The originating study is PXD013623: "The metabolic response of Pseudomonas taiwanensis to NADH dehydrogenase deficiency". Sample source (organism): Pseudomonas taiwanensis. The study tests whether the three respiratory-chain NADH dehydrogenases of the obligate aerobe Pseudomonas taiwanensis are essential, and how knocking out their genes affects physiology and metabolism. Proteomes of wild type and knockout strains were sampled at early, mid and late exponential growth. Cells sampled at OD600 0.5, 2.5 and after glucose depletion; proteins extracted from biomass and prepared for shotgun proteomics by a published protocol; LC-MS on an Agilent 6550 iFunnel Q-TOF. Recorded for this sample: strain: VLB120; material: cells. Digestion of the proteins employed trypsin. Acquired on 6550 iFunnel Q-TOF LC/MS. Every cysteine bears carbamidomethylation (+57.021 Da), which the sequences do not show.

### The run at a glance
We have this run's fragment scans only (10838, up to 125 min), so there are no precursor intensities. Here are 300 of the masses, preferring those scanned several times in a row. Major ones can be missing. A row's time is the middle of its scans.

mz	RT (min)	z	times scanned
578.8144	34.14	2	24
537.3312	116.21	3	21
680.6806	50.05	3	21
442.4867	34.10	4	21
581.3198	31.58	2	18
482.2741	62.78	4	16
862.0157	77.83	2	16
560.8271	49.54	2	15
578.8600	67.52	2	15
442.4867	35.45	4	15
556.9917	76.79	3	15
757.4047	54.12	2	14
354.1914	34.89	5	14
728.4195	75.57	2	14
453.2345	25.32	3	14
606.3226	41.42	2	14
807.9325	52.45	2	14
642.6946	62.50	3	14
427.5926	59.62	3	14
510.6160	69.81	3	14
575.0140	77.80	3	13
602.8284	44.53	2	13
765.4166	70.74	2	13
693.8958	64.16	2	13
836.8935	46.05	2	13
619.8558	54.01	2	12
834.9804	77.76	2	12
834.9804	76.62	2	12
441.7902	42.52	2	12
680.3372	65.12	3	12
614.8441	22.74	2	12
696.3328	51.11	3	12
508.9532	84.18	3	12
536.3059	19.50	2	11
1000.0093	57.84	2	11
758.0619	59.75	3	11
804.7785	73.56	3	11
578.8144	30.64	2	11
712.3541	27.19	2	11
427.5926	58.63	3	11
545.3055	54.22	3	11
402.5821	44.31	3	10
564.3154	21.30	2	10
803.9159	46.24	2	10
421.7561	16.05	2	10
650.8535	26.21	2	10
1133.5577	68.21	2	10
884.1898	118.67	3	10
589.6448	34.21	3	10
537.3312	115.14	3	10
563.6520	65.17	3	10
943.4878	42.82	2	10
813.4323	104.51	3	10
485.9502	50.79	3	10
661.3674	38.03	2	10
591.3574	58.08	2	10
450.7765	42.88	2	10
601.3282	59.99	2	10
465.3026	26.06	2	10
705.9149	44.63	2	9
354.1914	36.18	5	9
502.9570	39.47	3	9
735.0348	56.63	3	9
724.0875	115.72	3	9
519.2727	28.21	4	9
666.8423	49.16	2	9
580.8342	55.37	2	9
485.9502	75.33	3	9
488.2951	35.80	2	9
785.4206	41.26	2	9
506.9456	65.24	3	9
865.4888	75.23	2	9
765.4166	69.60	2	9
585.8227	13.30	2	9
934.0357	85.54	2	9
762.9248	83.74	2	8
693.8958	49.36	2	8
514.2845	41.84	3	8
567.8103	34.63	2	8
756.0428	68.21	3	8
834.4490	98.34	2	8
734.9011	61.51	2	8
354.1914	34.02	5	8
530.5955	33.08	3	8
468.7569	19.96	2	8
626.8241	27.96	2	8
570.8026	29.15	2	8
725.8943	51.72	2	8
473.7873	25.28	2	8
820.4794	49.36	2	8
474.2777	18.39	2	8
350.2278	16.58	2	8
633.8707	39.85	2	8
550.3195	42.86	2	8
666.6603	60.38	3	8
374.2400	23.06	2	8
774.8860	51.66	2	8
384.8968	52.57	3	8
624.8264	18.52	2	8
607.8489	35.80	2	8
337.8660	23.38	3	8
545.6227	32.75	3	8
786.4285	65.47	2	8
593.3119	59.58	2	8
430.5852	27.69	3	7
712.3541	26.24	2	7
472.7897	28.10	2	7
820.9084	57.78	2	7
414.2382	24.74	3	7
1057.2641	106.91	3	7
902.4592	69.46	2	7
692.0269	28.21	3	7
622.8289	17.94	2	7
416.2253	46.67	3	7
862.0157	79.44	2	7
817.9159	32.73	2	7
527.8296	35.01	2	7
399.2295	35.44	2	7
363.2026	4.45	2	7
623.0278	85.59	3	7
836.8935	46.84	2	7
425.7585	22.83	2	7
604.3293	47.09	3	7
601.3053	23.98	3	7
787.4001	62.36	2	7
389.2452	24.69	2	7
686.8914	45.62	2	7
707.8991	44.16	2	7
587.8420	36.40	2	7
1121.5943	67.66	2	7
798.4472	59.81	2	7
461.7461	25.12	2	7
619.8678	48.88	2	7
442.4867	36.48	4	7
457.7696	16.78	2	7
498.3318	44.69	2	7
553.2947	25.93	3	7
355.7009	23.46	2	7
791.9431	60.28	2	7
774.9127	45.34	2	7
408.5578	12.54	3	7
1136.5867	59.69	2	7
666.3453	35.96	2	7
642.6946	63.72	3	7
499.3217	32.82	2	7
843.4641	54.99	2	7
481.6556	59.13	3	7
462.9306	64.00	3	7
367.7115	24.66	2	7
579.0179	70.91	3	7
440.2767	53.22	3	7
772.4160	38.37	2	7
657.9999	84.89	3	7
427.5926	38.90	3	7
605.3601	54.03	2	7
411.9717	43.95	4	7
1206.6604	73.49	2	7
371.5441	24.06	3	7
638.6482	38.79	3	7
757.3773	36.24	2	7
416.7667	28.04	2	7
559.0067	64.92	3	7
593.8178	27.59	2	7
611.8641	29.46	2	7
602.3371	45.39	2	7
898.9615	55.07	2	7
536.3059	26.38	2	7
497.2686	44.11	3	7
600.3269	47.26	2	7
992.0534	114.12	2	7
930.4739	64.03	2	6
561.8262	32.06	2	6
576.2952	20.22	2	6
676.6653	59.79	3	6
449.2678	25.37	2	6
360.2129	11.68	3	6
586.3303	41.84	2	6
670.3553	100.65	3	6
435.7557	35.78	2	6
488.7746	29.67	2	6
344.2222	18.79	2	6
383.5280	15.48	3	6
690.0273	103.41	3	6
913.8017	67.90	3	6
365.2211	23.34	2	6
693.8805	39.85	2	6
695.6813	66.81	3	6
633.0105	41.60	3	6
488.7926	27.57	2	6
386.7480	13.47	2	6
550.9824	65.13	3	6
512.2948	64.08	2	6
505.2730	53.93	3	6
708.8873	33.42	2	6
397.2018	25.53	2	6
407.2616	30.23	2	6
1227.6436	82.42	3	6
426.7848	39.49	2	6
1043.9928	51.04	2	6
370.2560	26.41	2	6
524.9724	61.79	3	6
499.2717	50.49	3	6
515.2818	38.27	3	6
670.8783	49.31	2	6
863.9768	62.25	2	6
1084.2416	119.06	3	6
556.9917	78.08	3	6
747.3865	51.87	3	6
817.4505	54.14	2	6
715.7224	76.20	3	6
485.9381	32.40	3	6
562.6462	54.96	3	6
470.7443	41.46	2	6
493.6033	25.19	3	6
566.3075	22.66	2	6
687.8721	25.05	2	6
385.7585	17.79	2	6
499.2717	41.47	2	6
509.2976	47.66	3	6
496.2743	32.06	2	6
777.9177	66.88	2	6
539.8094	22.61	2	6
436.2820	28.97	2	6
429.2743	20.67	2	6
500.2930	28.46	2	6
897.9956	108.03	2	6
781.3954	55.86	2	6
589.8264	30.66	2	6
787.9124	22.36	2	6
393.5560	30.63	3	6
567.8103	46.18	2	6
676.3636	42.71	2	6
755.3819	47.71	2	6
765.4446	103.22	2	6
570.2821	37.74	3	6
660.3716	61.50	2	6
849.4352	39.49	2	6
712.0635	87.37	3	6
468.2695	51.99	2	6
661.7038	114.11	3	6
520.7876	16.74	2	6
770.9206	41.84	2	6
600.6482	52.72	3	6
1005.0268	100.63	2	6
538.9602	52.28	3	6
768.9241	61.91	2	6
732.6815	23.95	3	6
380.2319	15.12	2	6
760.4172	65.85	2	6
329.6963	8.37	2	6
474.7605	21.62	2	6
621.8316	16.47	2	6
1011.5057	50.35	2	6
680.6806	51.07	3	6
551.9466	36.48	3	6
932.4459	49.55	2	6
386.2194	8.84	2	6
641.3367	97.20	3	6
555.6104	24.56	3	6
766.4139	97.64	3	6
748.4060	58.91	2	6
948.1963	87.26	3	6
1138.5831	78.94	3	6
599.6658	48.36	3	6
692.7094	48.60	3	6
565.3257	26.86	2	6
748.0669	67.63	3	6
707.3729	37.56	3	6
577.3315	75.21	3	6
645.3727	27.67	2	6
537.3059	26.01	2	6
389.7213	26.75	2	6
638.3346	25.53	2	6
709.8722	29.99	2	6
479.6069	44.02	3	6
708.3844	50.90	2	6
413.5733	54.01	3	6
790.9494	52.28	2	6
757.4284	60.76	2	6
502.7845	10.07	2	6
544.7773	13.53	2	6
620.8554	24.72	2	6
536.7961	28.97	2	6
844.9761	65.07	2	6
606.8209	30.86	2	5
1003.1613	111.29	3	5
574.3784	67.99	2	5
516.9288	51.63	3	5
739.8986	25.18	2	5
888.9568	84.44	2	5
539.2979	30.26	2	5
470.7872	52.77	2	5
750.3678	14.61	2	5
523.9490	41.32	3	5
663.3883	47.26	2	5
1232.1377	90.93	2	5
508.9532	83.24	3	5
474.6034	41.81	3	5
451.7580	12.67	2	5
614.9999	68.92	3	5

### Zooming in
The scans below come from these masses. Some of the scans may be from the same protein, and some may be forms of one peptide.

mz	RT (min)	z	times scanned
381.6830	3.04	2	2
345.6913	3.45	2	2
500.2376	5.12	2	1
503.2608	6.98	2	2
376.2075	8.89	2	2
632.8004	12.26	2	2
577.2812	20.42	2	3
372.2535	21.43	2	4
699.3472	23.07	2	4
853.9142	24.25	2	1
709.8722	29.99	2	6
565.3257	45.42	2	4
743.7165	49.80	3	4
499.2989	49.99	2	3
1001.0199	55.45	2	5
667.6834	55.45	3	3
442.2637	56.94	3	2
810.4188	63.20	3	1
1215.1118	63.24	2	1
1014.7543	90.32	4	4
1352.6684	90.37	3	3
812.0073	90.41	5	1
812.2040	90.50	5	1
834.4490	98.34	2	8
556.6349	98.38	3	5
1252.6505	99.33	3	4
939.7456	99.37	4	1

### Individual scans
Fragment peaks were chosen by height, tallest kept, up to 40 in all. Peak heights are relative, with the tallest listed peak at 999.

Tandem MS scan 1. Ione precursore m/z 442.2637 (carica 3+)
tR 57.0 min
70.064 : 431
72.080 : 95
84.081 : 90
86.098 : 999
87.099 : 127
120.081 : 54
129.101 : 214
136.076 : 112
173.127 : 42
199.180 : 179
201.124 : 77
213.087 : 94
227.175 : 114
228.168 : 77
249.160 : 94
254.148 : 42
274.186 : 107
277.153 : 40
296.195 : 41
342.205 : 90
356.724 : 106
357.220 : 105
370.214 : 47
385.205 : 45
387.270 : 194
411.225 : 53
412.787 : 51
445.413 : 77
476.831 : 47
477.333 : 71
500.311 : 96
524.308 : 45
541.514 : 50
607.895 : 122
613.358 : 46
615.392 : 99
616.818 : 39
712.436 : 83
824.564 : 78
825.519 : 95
Ranked matches:
1. LLDLSAPDIIVR	0.99
Annotated peaks: y2+ 274.19, y3+ 387.27, y5+ 615.39, y6+ 712.44, y6++ 356.72, b2+ 227.18, b3+ 342.21, b6+ 613.36, b5-H2O+ 524.31, a2+ 199.18, int(LS-CO) 173.13, int(LS) 201.12, int(PD) 213.09, immonium P 70.06, immonium V 72.08, immonium L/I 86.10

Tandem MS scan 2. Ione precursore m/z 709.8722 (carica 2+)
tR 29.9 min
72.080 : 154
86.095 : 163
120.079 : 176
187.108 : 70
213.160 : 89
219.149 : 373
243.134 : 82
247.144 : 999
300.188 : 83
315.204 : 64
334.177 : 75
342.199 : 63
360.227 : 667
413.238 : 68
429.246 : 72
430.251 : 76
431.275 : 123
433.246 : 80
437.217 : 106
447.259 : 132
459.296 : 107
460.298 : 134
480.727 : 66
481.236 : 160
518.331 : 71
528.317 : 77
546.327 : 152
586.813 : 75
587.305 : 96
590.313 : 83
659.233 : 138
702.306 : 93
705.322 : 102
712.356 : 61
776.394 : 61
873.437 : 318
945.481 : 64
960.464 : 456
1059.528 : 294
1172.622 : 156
Ranked matches:
1. VFIVSPADGATVDK	0.90
Annotated peaks: y6+ 590.31, y9+ 873.44, y9++ 437.22, y10+ 960.46, y11+ 1059.53, y12+ 1172.62, y12++ 586.81, b2+ 247.14, b3+ 360.23, b4+ 459.30, b5+ 546.33, b5-H2O+ 528.32, a2+ 219.15, a5+ 518.33, int(VS) 187.11, int(IV) 213.16, int(IVS) 300.19, int(FIVS) 447.26, immonium V 72.08, immonium L/I 86.10, immonium F 120.08

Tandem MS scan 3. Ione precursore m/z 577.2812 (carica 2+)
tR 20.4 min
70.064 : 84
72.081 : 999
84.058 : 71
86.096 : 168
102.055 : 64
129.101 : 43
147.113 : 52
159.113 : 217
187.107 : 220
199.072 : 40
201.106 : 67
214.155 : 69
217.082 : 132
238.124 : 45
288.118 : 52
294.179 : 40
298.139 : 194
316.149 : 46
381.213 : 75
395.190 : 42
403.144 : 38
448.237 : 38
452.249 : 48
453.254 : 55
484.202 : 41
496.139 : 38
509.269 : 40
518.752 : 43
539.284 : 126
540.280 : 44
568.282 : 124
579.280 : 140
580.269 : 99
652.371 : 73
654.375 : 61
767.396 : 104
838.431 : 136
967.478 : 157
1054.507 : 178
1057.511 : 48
Ranked matches:
1. VSEADLSASFK	0.90
Annotated peaks: y1+ 147.11, y2+ 294.18, y3+ 381.21, y4+ 452.25, y5+ 539.28, y6+ 652.37, y7+ 767.40, y8+ 838.43, y9+ 967.48, y10+ 1054.51, b2+ 187.11, b3+ 316.15, y1-H2O+ 129.10, y10-H2O++ 518.75, b3-H2O+ 298.14, b5-H2O+ 484.20, a2+ 159.11, precursor-H2O++ 568.28, int(SE-H2O) 199.07, int(SE) 217.08, int(SEA) 288.12, int(SEAD) 403.14, immonium V 72.08, immonium L/I 86.10, immonium E 102.06

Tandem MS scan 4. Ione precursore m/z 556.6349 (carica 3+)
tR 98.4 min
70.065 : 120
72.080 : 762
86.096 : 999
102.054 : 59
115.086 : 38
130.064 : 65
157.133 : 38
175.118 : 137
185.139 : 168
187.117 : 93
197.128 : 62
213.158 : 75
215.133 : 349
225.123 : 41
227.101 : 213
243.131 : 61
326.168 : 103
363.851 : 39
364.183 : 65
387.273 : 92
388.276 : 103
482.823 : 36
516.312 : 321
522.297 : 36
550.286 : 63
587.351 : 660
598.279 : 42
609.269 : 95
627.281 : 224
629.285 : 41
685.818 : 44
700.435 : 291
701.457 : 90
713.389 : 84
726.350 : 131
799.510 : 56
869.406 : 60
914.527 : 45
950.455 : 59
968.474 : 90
Ranked matches:
1. ELPEVWDVLAEVIR	0.99
Annotated peaks: y1+ 175.12, y3+ 387.27, y4+ 516.31, y5+ 587.35, y6+ 700.44, y7+ 799.51, y8+ 914.53, y12++ 713.39, b2+ 243.13, b7+ 869.41, b8+ 968.47, b2-H2O+ 225.12, b5-H2O+ 550.29, b8-H2O+ 950.46, a1+ 102.05, int(VL) 213.16, int(PE) 227.10, int(PEV) 326.17, int(PEVWD) 627.28, int(PEVWDV) 726.35, immonium P 70.07, immonium V 72.08, immonium L/I 86.10

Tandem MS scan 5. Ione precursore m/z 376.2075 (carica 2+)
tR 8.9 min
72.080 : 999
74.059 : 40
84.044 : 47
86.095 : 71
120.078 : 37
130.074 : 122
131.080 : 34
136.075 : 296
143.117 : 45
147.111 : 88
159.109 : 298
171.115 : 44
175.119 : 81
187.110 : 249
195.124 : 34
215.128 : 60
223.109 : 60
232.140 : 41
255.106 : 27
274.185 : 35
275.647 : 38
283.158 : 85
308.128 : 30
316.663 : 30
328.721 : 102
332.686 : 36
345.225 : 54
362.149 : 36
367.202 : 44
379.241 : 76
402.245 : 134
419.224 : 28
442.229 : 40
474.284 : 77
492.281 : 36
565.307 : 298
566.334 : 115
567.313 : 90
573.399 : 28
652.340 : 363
Ranked matches:
1. VSYGIGR	0.99
Annotated peaks: y1+ 175.12, y2+ 232.14, y3+ 345.23, y4+ 402.25, y5+ 565.31, y5++ 283.16, y6+ 652.34, b2+ 187.11, precursor-H2O++ 367.20, immonium V 72.08, immonium L/I 86.10, immonium Y 136.08

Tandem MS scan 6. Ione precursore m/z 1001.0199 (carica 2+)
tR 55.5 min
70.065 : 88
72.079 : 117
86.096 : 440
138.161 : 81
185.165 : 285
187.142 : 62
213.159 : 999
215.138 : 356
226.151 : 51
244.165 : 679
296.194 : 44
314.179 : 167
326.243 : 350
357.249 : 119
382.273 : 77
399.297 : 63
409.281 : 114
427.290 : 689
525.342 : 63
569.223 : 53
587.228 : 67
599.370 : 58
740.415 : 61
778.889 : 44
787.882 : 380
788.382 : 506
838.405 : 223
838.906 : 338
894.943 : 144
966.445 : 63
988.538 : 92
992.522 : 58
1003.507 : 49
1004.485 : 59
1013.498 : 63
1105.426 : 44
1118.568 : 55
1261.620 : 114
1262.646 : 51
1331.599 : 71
Ranked matches:
1. LVITPTDGSEPYEELIPK	0.90
Annotated peaks: y2+ 244.17, y3+ 357.25, y5+ 599.37, y8+ 988.54, y11+ 1261.62, y14++ 787.88, y15++ 838.41, y16++ 894.94, b2+ 213.16, b3+ 326.24, b4+ 427.29, b7+ 740.42, b10+ 1013.50, b4-H2O+ 409.28, a2+ 185.17, a4+ 399.30, precursor-NH3++ 992.52, int(IT-CO) 187.14, int(IT) 215.14, int(PTDGSE) 587.23, immonium P 70.07, immonium V 72.08, immonium L/I 86.10, y14++ isotope 788.38, y15++ isotope 838.91

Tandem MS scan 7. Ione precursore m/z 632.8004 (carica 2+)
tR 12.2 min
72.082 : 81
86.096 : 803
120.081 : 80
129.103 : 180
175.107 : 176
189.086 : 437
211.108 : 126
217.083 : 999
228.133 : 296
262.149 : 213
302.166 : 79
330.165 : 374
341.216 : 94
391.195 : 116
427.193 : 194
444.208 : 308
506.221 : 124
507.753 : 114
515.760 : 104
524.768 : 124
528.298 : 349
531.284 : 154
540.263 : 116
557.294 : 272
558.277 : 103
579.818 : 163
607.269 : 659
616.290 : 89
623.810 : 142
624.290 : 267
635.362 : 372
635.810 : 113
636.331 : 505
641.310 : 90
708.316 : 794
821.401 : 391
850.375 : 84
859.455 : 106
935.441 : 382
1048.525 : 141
Ranked matches:
1. SELNLTTDESR	0.99
Annotated peaks: y2+ 262.15, y3+ 391.20, y4+ 506.22, y5+ 607.27, y6+ 708.32, y7+ 821.40, y8+ 935.44, y9+ 1048.53, y9++ 524.77, b2+ 217.08, b3+ 330.17, b4+ 444.21, b5+ 557.29, y9-H2O++ 515.76, b5-NH3+ 540.26, b6-NH3+ 641.31, a2+ 189.09, a3+ 302.17, precursor-NH3++ 624.29, int(LN) 228.13, int(LNL) 341.22, immonium L/I 86.10

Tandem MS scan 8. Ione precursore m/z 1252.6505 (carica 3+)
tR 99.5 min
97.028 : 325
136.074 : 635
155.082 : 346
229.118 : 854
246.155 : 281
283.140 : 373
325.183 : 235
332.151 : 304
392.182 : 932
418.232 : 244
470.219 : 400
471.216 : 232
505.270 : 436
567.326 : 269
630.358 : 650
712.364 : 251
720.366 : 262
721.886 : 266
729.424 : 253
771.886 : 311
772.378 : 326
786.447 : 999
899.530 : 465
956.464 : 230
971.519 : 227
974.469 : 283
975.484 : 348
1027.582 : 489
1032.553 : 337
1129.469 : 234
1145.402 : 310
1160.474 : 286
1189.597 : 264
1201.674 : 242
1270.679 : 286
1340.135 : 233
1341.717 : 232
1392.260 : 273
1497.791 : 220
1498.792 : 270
Ranked matches:
1. DLYLPGTDVPAQYFLPANALVGVADGAQIGVGDVIAR	0.90
Annotated peaks: y2+ 246.16, y6+ 630.36, y7+ 729.42, y8+ 786.45, y9+ 899.53, y10+ 1027.58, y13+ 1270.68, y14+ 1341.72, y16+ 1497.79, y30++ 1498.79, b2+ 229.12, b3+ 392.18, b4+ 505.27, b9+ 974.47, b9-H2O+ 956.46, int(PG) 155.08, int(PAN) 283.14, int(PAQYFL) 720.37, immonium Y 136.07

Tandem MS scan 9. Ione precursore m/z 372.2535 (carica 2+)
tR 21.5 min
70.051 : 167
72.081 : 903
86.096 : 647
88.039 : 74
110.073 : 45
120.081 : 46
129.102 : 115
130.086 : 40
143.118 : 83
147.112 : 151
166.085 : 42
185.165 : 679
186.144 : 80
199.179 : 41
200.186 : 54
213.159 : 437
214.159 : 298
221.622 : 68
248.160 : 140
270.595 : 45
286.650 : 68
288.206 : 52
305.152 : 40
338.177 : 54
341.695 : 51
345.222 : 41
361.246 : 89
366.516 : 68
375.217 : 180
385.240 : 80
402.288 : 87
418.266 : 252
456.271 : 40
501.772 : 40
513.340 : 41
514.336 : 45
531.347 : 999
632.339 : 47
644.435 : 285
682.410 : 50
Ranked matches:
1. VLLGITK	0.99
Annotated peaks: y1+ 147.11, y2+ 248.16, y3+ 361.25, y4+ 418.27, y5+ 531.35, y6+ 644.44, b2+ 213.16, y1-H2O+ 129.10, y1-NH3+ 130.09, y5-H2O+ 513.34, a2+ 185.17, immonium V 72.08, immonium L/I 86.10

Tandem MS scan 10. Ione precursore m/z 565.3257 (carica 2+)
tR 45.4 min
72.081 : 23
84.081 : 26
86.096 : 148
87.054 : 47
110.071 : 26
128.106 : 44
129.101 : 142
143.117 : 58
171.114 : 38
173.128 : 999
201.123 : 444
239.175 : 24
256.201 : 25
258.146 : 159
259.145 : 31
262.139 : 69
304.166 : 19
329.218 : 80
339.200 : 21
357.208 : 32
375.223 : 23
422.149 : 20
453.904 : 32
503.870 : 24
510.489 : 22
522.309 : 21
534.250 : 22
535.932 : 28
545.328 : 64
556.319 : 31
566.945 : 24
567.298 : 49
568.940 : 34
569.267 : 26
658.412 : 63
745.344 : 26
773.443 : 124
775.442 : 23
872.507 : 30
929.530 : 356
Ranked matches:
1. SLGVDLGIIDK	0.99
Annotated peaks: y2+ 262.14, y3+ 375.22, y5+ 545.33, y6+ 658.41, y7+ 773.44, y8+ 872.51, y9+ 929.53, b2+ 201.12, b3+ 258.15, y1-H2O+ 129.10, b4-H2O+ 339.20, a2+ 173.13, precursor-H2O++ 556.32, int(LG-CO) 143.12, int(LG) 171.11, immonium V 72.08, immonium K-NH3 84.08, immonium L/I 86.10

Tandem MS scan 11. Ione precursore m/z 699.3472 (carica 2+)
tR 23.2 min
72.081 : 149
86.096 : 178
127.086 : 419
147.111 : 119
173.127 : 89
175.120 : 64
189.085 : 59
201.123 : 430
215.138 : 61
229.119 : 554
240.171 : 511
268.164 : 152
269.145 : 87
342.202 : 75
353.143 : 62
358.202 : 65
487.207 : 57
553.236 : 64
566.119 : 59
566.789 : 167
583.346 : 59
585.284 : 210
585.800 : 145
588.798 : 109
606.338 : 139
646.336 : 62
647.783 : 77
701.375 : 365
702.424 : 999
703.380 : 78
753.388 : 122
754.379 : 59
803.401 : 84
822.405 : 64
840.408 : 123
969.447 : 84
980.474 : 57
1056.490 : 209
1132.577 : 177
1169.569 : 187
Ranked matches:
1. VEISESGDSSFIK	0.90
Annotated peaks: y1+ 147.11, y7+ 753.39, y8+ 840.41, y9+ 969.45, y10+ 1056.49, y11+ 1169.57, y11++ 585.28, b2+ 229.12, b3+ 342.20, y8-H2O+ 822.41, a2+ 201.12, immonium V 72.08, immonium L/I 86.10

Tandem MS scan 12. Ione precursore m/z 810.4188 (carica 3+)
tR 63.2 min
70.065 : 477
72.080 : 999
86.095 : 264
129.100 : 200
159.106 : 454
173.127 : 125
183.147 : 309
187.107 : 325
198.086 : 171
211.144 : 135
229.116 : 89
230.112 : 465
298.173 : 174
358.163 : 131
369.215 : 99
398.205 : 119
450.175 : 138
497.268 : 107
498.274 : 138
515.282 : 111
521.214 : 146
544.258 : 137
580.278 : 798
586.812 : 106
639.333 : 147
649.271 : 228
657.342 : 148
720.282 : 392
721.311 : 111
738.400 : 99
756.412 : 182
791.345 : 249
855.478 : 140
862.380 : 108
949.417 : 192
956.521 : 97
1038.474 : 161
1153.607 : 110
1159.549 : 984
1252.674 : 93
Ranked matches:
1. SVLDELVVTNTVPLSAAAQACDR	0.90
Annotated peaks: y3+ 450.18, y4+ 521.21, y5+ 649.27, y7+ 791.35, y8+ 862.38, y9+ 949.42, y11+ 1159.55, y11++ 580.28, b2+ 187.11, b5+ 544.26, b6+ 657.34, b7+ 756.41, b8+ 855.48, b9+ 956.52, b6-H2O+ 639.33, b7-H2O+ 738.40, b11-H2O+ 1153.61, b12-H2O+ 1252.67, int(PL-CO) 183.15, int(PL) 211.14, int(LD) 229.12, int(SAA) 230.11, int(TVP) 298.17, int(PLSA) 369.22, immonium P 70.07, immonium V 72.08, immonium L/I 86.10

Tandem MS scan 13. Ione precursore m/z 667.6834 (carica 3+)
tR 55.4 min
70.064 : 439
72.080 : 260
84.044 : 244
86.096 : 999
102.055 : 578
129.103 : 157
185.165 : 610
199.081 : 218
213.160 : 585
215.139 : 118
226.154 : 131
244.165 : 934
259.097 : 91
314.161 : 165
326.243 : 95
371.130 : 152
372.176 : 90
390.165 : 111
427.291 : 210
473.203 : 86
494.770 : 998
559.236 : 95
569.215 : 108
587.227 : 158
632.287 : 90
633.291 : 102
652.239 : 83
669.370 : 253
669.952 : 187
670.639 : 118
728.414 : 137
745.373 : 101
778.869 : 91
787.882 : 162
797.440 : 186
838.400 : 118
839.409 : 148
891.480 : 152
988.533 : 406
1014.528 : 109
Same neutral mass as scan 6, at another charge and at about the same time. Shared peaks include that scan's b2+, b3+, b4+, y2+, y8+, y14++ and y15++.
Ranked matches:
1. LVITPTDGSEPYEELIPK	0.90
Annotated peaks: y2+ 244.17, y6+ 728.41, y7+ 891.48, y8+ 988.53, y8++ 494.77, y14++ 787.88, y15++ 838.40, b2+ 213.16, b3+ 326.24, b4+ 427.29, b8+ 797.44, y1-H2O+ 129.10, y2-H2O+ 226.15, y14-H2O++ 778.87, a2+ 185.17, int(IT) 215.14, int(EEL) 372.18, int(EPY) 390.17, int(PTDGSE) 587.23, int(PYEELI) 745.37, immonium P 70.06, immonium V 72.08, immonium E-H2O 84.04, immonium L/I 86.10, immonium E 102.06

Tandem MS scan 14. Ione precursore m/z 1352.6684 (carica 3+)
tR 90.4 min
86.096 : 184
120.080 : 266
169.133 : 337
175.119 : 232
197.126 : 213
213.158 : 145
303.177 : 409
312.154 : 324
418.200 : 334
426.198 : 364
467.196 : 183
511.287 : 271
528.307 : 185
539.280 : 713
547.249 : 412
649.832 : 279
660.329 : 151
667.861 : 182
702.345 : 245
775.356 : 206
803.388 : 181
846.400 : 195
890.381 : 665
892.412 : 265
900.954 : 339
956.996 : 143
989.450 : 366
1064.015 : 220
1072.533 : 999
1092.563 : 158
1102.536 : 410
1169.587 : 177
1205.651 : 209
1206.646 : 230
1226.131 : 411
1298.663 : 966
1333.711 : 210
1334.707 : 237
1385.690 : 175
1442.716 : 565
Ranked matches:
1. VLTVDLHADQIQGFFDIPVDNIYGSPVLVDDIEDQR	0.99
Annotated peaks: y1+ 175.12, y2+ 303.18, y3+ 418.20, y4+ 547.25, y5+ 660.33, y6+ 775.36, y7+ 890.38, y8+ 989.45, y9+ 1102.54, y11+ 1298.66, y11++ 649.83, y12+ 1385.69, y13+ 1442.72, y14++ 803.39, y19++ 1072.53, b2+ 213.16, b5+ 528.31, b10+ 1092.56, b11+ 1205.65, b12+ 1333.71, b17++ 957.00, b21++ 1169.59, b22++ 1226.13, y19-NH3++ 1064.02, int(PV-CO) 169.13, int(PV) 197.13, int(PVD) 312.15, int(PVDN) 426.20, int(PVDNI) 539.28, int(PVDNIY) 702.35, immonium L/I 86.10, immonium F 120.08, b11+ isotope 1206.65, b12+ isotope 1334.71

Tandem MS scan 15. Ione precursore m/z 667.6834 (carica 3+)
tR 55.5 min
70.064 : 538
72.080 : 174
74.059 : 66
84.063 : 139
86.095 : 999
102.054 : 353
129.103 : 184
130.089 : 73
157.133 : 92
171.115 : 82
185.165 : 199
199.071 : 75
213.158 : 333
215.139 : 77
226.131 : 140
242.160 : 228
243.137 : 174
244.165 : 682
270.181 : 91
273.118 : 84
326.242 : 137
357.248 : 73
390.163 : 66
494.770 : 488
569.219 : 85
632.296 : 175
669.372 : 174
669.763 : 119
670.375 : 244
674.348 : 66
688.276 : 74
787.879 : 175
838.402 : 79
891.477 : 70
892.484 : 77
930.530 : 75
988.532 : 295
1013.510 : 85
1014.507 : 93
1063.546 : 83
The same precursor as scan 13 and at about the same time. Shared peaks include that scan's b2+, b3+, y2+, y7+, y8+, y8++, y14++ and y15++.
Ranked matches:
1. LVITPTDGSEPYEELIPK	0.90
Annotated peaks: y1++ 74.06, y2+ 244.17, y3+ 357.25, y7+ 891.48, y8+ 988.53, y8++ 494.77, y14++ 787.88, y15++ 838.40, b2+ 213.16, b3+ 326.24, b10+ 1013.51, y1-H2O+ 129.10, a2+ 185.17, int(IT) 215.14, int(EPY) 390.16, immonium P 70.06, immonium V 72.08, immonium L/I 86.10, immonium E 102.05, y7+ isotope 892.48, b10+ isotope 1014.51

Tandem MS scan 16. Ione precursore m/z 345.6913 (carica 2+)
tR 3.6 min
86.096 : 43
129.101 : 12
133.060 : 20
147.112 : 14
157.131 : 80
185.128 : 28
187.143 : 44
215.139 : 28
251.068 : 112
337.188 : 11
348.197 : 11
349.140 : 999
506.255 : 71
Ranked matches:
1. AITGSNK	0.90
Annotated peaks: y1+ 147.11, y5+ 506.26, b2+ 185.13, y1-H2O+ 129.10, a2+ 157.13, immonium L/I 86.10

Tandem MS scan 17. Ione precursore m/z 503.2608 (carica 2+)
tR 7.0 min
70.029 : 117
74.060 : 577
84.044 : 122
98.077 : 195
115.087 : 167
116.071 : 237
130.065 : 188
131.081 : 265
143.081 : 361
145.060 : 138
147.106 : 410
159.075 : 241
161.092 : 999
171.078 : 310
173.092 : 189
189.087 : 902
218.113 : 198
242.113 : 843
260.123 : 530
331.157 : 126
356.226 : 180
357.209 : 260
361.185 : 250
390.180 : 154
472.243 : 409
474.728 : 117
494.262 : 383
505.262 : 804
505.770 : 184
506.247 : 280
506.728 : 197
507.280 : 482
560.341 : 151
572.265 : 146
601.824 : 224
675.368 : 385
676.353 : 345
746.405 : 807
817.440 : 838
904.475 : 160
Ranked matches:
1. TSAADSVQVK	0.99
Annotated peaks: y5+ 560.34, y6+ 675.37, y7+ 746.41, y8+ 817.44, y9+ 904.48, b2+ 189.09, b3+ 260.12, b4+ 331.16, y3-H2O+ 356.23, y3-NH3+ 357.21, b2-H2O+ 171.08, b3-H2O+ 242.11, a1+ 74.06, a2+ 161.09, precursor-H2O++ 494.26, int(AA-CO) 115.09, int(SA-CO) 131.08, int(AA) 143.08, int(SA) 159.08, immonium Q-NH3 84.04

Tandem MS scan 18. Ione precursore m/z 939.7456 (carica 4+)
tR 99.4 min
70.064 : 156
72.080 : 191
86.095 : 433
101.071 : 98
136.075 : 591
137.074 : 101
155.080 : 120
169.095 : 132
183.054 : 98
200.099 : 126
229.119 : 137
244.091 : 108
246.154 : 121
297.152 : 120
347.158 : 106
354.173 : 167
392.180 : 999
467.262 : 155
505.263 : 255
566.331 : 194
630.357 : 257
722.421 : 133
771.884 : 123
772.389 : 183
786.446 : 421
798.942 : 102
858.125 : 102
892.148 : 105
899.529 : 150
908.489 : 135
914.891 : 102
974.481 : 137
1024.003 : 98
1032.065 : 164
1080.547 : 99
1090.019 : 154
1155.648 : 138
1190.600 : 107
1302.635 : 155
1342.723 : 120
The same neutral mass as scan 8, in a different charge state and at about the same time. Shared peaks include scan 8's b2+, b3+, b4+, b9+, y2+, y6+, y8+ and y9+.
Ranked matches:
1. DLYLPGTDVPAQYFLPANALVGVADGAQIGVGDVIAR	0.90
Annotated peaks: y2+ 246.15, y6+ 630.36, y8+ 786.45, y9+ 899.53, y12+ 1155.65, y17++ 798.94, y22++ 1032.07, b2+ 229.12, b3+ 392.18, b4+ 505.26, b9+ 974.48, int(PG) 155.08, int(PA) 169.10, int(ADG) 244.09, int(PANAL) 467.26, int(PANALV) 566.33, immonium P 70.06, immonium V 72.08, immonium L/I 86.10, immonium Q 101.07, immonium Y 136.08

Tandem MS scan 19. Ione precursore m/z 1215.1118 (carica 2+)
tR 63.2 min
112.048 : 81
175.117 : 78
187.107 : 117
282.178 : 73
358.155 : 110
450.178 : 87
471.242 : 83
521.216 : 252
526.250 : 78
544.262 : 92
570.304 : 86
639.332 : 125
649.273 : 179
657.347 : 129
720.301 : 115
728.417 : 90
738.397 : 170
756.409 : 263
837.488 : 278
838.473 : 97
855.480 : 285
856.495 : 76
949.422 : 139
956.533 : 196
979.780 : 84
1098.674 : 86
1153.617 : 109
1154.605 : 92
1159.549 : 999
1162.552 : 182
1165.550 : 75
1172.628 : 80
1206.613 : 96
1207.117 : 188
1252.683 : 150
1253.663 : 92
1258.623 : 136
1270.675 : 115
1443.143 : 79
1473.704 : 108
Same neutral mass as scan 12, at another charge and at about the same time. Shared peaks include that scan's b7+, b8+, b9+, y3+, y4+, y5+, y9+ and y11+.
Ranked matches:
1. SVLDELVVTNTVPLSAAAQACDR	0.99
Annotated peaks: y1+ 175.12, y3+ 450.18, y4+ 521.22, y5+ 649.27, y6+ 720.30, y9+ 949.42, y11+ 1159.55, y12+ 1258.62, y14+ 1473.70, b2+ 187.11, b5+ 544.26, b6+ 657.35, b7+ 756.41, b8+ 855.48, b9+ 956.53, b12+ 1270.68, b3-H2O+ 282.18, b5-H2O+ 526.25, b6-H2O+ 639.33, b7-H2O+ 738.40, b8-H2O+ 837.49, b11-H2O+ 1153.62, b11-NH3+ 1154.61, b12-H2O+ 1252.68, b12-NH3+ 1253.66, a7+ 728.42, precursor-NH3++ 1206.61, int(LDEL) 471.24, precursor-NH3++ isotope 1207.12

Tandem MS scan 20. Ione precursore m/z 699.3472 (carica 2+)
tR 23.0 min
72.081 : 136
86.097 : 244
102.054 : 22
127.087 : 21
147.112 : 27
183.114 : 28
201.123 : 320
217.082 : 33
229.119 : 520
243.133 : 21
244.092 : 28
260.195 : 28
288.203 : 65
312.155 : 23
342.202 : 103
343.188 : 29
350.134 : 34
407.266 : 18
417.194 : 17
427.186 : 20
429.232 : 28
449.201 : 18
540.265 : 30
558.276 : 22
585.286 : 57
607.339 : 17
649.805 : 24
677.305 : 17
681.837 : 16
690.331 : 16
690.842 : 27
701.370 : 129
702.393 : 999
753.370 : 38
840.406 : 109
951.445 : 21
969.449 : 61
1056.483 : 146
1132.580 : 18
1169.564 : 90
Same precursor as scan 11 and at about the same time. The peaks in common include that scan's b3+, y1+, y7+, y8+, y9+, y10+, y11+ and y11++.
Ranked matches:
1. VEISESGDSSFIK	0.90
Annotated peaks: y1+ 147.11, y2+ 260.20, y3+ 407.27, y7+ 753.37, y8+ 840.41, y9+ 969.45, y10+ 1056.48, y11+ 1169.56, y11++ 585.29, y12++ 649.81, b2+ 229.12, b3+ 342.20, b4+ 429.23, b5+ 558.28, y9-H2O+ 951.45, b5-H2O+ 540.27, a2+ 201.12, precursor-H2O++ 690.33, int(SE) 217.08, int(EI) 243.13, int(ISES) 417.19, immonium V 72.08, immonium L/I 86.10, immonium E 102.05

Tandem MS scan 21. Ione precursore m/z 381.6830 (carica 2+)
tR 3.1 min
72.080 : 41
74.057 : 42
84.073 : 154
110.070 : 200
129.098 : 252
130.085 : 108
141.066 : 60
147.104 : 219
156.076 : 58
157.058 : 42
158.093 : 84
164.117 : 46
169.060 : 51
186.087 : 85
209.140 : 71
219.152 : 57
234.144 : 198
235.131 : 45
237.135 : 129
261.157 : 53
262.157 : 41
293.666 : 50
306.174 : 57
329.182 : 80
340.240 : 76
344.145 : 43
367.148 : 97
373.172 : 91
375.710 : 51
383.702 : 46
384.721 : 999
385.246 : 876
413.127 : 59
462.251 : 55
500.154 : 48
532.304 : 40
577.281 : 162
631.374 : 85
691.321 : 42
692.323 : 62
Ranked matches:
1. ANDEVSK	0.99
Annotated peaks: y2+ 234.14, y4+ 462.25, y5+ 577.28, y6+ 691.32, b2+ 186.09, y1-NH3+ 130.09, b2-NH3+ 169.06, b4-NH3+ 413.13, a2+ 158.09, precursor-NH3++ 373.17, immonium V 72.08

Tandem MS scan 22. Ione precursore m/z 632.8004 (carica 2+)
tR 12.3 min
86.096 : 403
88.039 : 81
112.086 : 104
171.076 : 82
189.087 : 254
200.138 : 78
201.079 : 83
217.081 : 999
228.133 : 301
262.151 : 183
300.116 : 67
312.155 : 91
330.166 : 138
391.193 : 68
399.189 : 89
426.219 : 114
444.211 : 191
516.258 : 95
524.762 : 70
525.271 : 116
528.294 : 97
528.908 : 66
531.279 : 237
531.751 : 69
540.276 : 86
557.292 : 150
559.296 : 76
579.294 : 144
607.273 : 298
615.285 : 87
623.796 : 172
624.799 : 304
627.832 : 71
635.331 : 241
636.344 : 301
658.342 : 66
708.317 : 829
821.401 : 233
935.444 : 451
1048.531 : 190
The same precursor as scan 7 and at about the same time. Shared peaks include that scan's y2+, y3+, y5+, y6+, y7+, y8+, y9+ and y9++.
Ranked matches:
1. SELNLTTDESR	0.99
Annotated peaks: y2+ 262.15, y3+ 391.19, y5+ 607.27, y6+ 708.32, y7+ 821.40, y8+ 935.44, y9+ 1048.53, y9++ 524.76, b2+ 217.08, b3+ 330.17, b4+ 444.21, b5+ 557.29, b6+ 658.34, y9-NH3++ 516.26, b3-H2O+ 312.16, a2+ 189.09, precursor-H2O++ 623.80, int(LN-CO) 200.14, int(LN) 228.13, immonium L/I 86.10, immonium D 88.04, immonium R-NH3 112.09

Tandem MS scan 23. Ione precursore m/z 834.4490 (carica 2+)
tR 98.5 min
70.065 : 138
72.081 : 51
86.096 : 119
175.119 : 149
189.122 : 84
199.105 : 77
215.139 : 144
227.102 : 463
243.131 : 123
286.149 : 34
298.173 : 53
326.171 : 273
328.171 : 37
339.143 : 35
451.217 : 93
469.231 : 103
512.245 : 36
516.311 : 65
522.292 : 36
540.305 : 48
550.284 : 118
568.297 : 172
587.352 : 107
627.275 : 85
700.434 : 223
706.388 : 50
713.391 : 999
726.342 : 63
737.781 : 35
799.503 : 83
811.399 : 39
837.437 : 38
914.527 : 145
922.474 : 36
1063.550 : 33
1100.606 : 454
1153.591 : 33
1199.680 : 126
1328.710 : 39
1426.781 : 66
Same neutral mass as scan 4, in a different charge state and at about the same time. Recurring here: that scan's b2+, y1+, y4+, y5+, y6+, y7+, y8+ and y12++.
Ranked matches:
1. ELPEVWDVLAEVIR	0.99
Annotated peaks: y1+ 175.12, y4+ 516.31, y5+ 587.35, y6+ 700.43, y7+ 799.50, y8+ 914.53, y9+ 1100.61, y10+ 1199.68, y11+ 1328.71, y12++ 713.39, b2+ 243.13, b4+ 469.23, b5+ 568.30, b4-H2O+ 451.22, b5-H2O+ 550.28, b9-H2O+ 1063.55, a2+ 215.14, a5+ 540.31, int(PE-CO) 199.11, int(PE) 227.10, int(PEV) 326.17, int(PEVWD) 627.28, int(PEVWDV) 726.34, immonium P 70.07, immonium V 72.08, immonium L/I 86.10

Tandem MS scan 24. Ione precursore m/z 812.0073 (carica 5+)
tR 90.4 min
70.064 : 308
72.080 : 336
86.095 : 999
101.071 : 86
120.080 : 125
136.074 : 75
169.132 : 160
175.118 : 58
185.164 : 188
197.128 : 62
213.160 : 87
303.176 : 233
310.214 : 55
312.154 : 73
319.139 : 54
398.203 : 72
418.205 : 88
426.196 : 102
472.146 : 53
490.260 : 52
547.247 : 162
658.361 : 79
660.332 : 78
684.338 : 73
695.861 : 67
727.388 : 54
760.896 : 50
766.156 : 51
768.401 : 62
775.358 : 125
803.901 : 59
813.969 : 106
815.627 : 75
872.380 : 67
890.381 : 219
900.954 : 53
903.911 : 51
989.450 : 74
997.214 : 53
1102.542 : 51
Same neutral mass as scan 14, at another charge and at about the same time. Shared peaks include scan 14's y2+, y3+, y4+, y5+, y6+, y7+, y8+ and y9+.
Ranked matches:
1. VLTVDLHADQIQGFFDIPVDNIYGSPVLVDDIEDQR	0.90
Annotated peaks: y1+ 175.12, y2+ 303.18, y3+ 418.21, y4+ 547.25, y5+ 660.33, y6+ 775.36, y7+ 890.38, y8+ 989.45, y9+ 1102.54, b2+ 213.16, b13++ 695.86, y7-H2O+ 872.38, y12-H2O++ 684.34, b12-H2O++ 658.36, b14-NH3++ 760.90, a2+ 185.16, int(PV-CO) 169.13, int(PV) 197.13, int(IPV) 310.21, int(PVD) 312.15, int(PVDN) 426.20, immonium P 70.06, immonium V 72.08, immonium L/I 86.10, immonium Q 101.07, immonium F 120.08, immonium Y 136.07

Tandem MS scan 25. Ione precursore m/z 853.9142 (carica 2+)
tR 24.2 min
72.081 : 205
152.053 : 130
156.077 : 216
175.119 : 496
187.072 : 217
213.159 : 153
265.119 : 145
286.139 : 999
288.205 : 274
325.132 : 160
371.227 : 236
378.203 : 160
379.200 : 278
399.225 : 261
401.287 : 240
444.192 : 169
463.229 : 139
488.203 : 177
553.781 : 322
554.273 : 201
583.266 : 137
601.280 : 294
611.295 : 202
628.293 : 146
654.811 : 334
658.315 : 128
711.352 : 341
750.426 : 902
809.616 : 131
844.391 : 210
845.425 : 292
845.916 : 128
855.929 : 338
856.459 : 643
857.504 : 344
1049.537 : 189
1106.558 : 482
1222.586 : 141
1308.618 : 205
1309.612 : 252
Ranked matches:
1. GEVISDGPSDPHDILR	0.99
Annotated peaks: y1+ 175.12, y2+ 288.21, y3+ 401.29, y6+ 750.43, y9+ 1049.54, y10+ 1106.56, y10++ 553.78, y11++ 611.30, y12+ 1308.62, y12++ 654.81, y13++ 711.35, b2+ 187.07, b3+ 286.14, b4+ 399.23, b6+ 601.28, b6-H2O+ 583.27, a4+ 371.23, int(VI) 213.16, int(PHDI) 463.23, immonium V 72.08, y12+ isotope 1309.61

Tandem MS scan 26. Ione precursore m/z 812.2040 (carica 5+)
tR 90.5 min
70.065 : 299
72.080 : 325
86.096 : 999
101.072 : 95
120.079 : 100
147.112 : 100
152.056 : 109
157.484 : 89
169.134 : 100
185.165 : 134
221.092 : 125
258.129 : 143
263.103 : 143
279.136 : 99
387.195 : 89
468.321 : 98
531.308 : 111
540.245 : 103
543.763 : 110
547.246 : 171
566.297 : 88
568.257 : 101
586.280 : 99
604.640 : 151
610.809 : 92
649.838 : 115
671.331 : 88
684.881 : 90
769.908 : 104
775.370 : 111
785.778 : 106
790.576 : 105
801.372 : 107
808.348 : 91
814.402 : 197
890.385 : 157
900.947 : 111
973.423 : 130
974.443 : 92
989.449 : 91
Ranked matches:
1. VLTVDLHADQIQ(+0.98)GFFDIPVDNIYGSPVLVDDIEDQR	0.20
2. VLTVDLHADQ(+0.98)IQGFFDIPVDNIYGSPVLVDDIEDQR	0.15
3. VLTVDLHADQIQGFFDIPVDNIYGSPVLVDDIEDQR with an M+1 precursor	0.15
4. VLTVDLHADQIQGFFDIPVDN(+0.98)IYGSPVLVDDIEDQR	0.10
Annotated peaks, taking the likeliest candidate: y4+ 547.25, y6+ 775.37, y7+ 890.39, y8+ 989.45, y11++ 649.84, b14++ 769.91, b16++ 900.95, a2+ 185.17, int(YG) 221.09, int(FD) 263.10, immonium P 70.07, immonium V 72.08, immonium L/I 86.10, immonium Q 101.07, immonium F 120.08

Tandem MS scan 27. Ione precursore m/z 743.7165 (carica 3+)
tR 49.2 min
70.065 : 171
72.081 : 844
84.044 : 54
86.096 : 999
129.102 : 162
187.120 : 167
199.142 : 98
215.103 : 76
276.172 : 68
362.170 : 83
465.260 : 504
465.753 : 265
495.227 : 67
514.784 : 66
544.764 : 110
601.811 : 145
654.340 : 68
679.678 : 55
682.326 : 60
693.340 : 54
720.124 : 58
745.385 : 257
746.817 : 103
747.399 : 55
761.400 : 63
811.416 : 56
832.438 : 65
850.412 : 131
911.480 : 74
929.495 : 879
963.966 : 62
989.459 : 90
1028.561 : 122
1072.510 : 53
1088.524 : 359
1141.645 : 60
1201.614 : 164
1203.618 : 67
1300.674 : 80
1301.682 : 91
Ranked matches:
1. DVFKPGTEDVIVPAGTLVDEK	0.90
Annotated peaks: y7+ 761.40, y8+ 832.44, y9+ 929.50, y10+ 1028.56, y10++ 514.78, y11+ 1141.65, b2+ 215.10, b3+ 362.17, b7+ 745.39, b9+ 989.46, b9++ 495.23, b10+ 1088.52, b10++ 544.76, b11+ 1201.61, b12+ 1300.67, y1-H2O+ 129.10, y9-H2O+ 911.48, int(FK) 276.17, immonium P 70.07, immonium V 72.08, immonium E-H2O 84.04, immonium L/I 86.10, b12+ isotope 1301.68

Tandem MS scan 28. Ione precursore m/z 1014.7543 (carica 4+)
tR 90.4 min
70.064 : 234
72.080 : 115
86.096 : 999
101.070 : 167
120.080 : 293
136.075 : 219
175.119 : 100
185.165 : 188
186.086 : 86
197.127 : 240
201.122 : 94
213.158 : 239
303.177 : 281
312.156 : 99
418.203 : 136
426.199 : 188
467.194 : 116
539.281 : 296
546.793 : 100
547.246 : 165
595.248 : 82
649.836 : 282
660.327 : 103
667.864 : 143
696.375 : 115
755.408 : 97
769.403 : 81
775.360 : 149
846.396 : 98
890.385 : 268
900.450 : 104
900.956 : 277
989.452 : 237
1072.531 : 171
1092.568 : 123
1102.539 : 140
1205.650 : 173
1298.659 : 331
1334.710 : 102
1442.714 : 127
The same neutral mass as scan 14, at another charge and at about the same time. Recurring here: that scan's y6+, y7+, y8+, y9+, y11+, y11++, y13+ and y19++.
Ranked matches:
1. VLTVDLHADQIQGFFDIPVDNIYGSPVLVDDIEDQR	0.90
Annotated peaks: y1+ 175.12, y2+ 303.18, y3+ 418.20, y4+ 547.25, y5+ 660.33, y6+ 775.36, y7+ 890.39, y8+ 989.45, y9+ 1102.54, y11+ 1298.66, y11++ 649.84, y13+ 1442.71, y19++ 1072.53, b2+ 213.16, b10+ 1092.57, b10++ 546.79, b11+ 1205.65, b14++ 769.40, b16++ 900.45, a2+ 185.17, int(QG) 186.09, int(PV) 197.13, int(TV) 201.12, int(PVD) 312.16, int(PVDN) 426.20, int(GFFD) 467.19, int(PVDNI) 539.28, immonium P 70.06, immonium V 72.08, immonium L/I 86.10, immonium Q 101.07, immonium F 120.08, immonium Y 136.08

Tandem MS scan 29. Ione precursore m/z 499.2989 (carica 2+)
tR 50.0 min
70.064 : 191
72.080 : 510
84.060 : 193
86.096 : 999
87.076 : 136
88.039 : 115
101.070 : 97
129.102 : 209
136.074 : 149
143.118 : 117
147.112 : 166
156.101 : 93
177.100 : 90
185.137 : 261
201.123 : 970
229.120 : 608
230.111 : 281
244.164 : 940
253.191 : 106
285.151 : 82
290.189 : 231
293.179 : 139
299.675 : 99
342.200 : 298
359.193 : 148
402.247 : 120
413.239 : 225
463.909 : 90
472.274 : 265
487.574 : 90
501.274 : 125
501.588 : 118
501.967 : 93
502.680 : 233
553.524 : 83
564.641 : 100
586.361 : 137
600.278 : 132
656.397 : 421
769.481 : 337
Ranked matches:
1. DIIAILDPK	0.99
Annotated peaks: y1+ 147.11, y2+ 244.16, y3+ 359.19, y4+ 472.27, y5++ 293.18, y6+ 656.40, y7+ 769.48, b2+ 229.12, b3+ 342.20, b4+ 413.24, y1-H2O+ 129.10, a1+ 88.04, a2+ 201.12, immonium P 70.06, immonium L/I 86.10

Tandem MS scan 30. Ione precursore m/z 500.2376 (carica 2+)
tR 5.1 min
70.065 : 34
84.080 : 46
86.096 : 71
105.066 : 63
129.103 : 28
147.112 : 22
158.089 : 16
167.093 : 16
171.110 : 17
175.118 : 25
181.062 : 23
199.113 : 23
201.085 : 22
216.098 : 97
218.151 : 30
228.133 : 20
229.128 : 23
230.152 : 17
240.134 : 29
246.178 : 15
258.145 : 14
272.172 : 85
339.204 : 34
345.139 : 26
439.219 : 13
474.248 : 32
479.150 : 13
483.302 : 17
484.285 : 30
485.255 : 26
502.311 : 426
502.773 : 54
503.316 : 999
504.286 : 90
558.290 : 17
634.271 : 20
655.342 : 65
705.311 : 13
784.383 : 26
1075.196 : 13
Ranked matches:
1. SQEPPQDAK	0.90
Annotated peaks: y1+ 147.11, y2+ 218.15, y5+ 558.29, y6+ 655.34, y7+ 784.38, b2+ 216.10, b3+ 345.14, y1-H2O+ 129.10, immonium P 70.07, immonium K-NH3 84.08

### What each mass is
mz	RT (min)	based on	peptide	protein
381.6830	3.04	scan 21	ANDEVSK	rpoC
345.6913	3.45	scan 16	AITGSNK	rpoC
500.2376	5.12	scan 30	SQEPPQDAK	DUF4399 domain-containing protein (A0ABR6VAX6)
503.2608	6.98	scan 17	TSAADSVQVK	rpoC
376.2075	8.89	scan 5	VSYGIGR	Peptidyl-prolyl cis-trans isomerase (A0ABR6V814)
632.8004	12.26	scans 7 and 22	SELNLTTDESR	Peptidyl-prolyl cis-trans isomerase (A0ABR6V814)
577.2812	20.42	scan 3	VSEADLSASFK	Peptidyl-prolyl cis-trans isomerase (A0ABR6V814)
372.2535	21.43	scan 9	VLLGITK	rpoC
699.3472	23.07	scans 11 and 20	VEISESGDSSFIK	rpoC
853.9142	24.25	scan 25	GEVISDGPSDPHDILR	rpoC
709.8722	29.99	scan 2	VFIVSPADGATVDK	DUF4399 domain-containing protein (A0ABR6VAX6)
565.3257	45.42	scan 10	SLGVDLGIIDK	prs
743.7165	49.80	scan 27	DVFKPGTEDVIVPAGTLVDEK	rpoC
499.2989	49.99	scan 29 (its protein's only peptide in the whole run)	DIIAILDPK	DNA binding protein (A0ABR6V139) (rests on one peptide)
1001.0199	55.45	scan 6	LVITPTDGSEPYEELIPK	rpoC
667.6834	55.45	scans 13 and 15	LVITPTDGSEPYEELIPK	rpoC
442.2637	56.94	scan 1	LLDLSAPDIIVR	rpoC
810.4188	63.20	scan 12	SVLDELVVTNTVPLSAAAQACDR	prs
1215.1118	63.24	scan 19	SVLDELVVTNTVPLSAAAQACDR	prs
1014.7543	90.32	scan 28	VLTVDLHADQIQGFFDIPVDNIYGSPVLVDDIEDQR	prs
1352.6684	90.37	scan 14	VLTVDLHADQIQGFFDIPVDNIYGSPVLVDDIEDQR	prs
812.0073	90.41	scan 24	VLTVDLHADQIQGFFDIPVDNIYGSPVLVDDIEDQR	prs
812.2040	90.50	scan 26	VLTVDLHADQIQ(+0.98)GFFDIPVDNIYGSPVLVDDIEDQR (only a guess)	prs, if the peptide is right
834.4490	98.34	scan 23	ELPEVWDVLAEVIR	rpoC
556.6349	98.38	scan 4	ELPEVWDVLAEVIR	rpoC
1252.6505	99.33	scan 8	DLYLPGTDVPAQYFLPANALVGVADGAQIGVGDVIAR	rpoC
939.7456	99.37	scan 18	DLYLPGTDVPAQYFLPANALVGVADGAQIGVGDVIAR	rpoC

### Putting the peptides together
- Scans 1, 4, 6, 8, 9, 11, 13, 15, 16, 17, 18, 20, 21, 23, 25 and 27: 11 peptides of DNA-directed RNA polymerase subunit beta' (rpoC, A0ABR6VEQ4). These scans cover residues 282-293, 315-321, 404-417, 689-695, 847-867, 944-953, 1087-1123, 1175-1192, 1207-1222, 1264-1276 and 1305-1311 of its 1399 residues.
- Scans 2 and 30: 2 peptides of DUF4399 domain-containing protein (HU747_15795, A0ABR6VAX6). These scans cover residues 29-51 of its 158 residues.
- Scans 3, 5, 7 and 22: 3 peptides of Peptidyl-prolyl cis-trans isomerase (HU747_13070, A0ABR6V814). These scans cover residues 2-19 and 53-63 of its 205 residues.
- Scans 10, 12, 14, 19, 24 and 28: 3 peptides of Ribose-phosphate pyrophosphokinase (prs, A0ABR6V7N8). These scans cover residues 125-160, 183-193 and 263-285 of its 313 residues. Scan 26 may belong here too.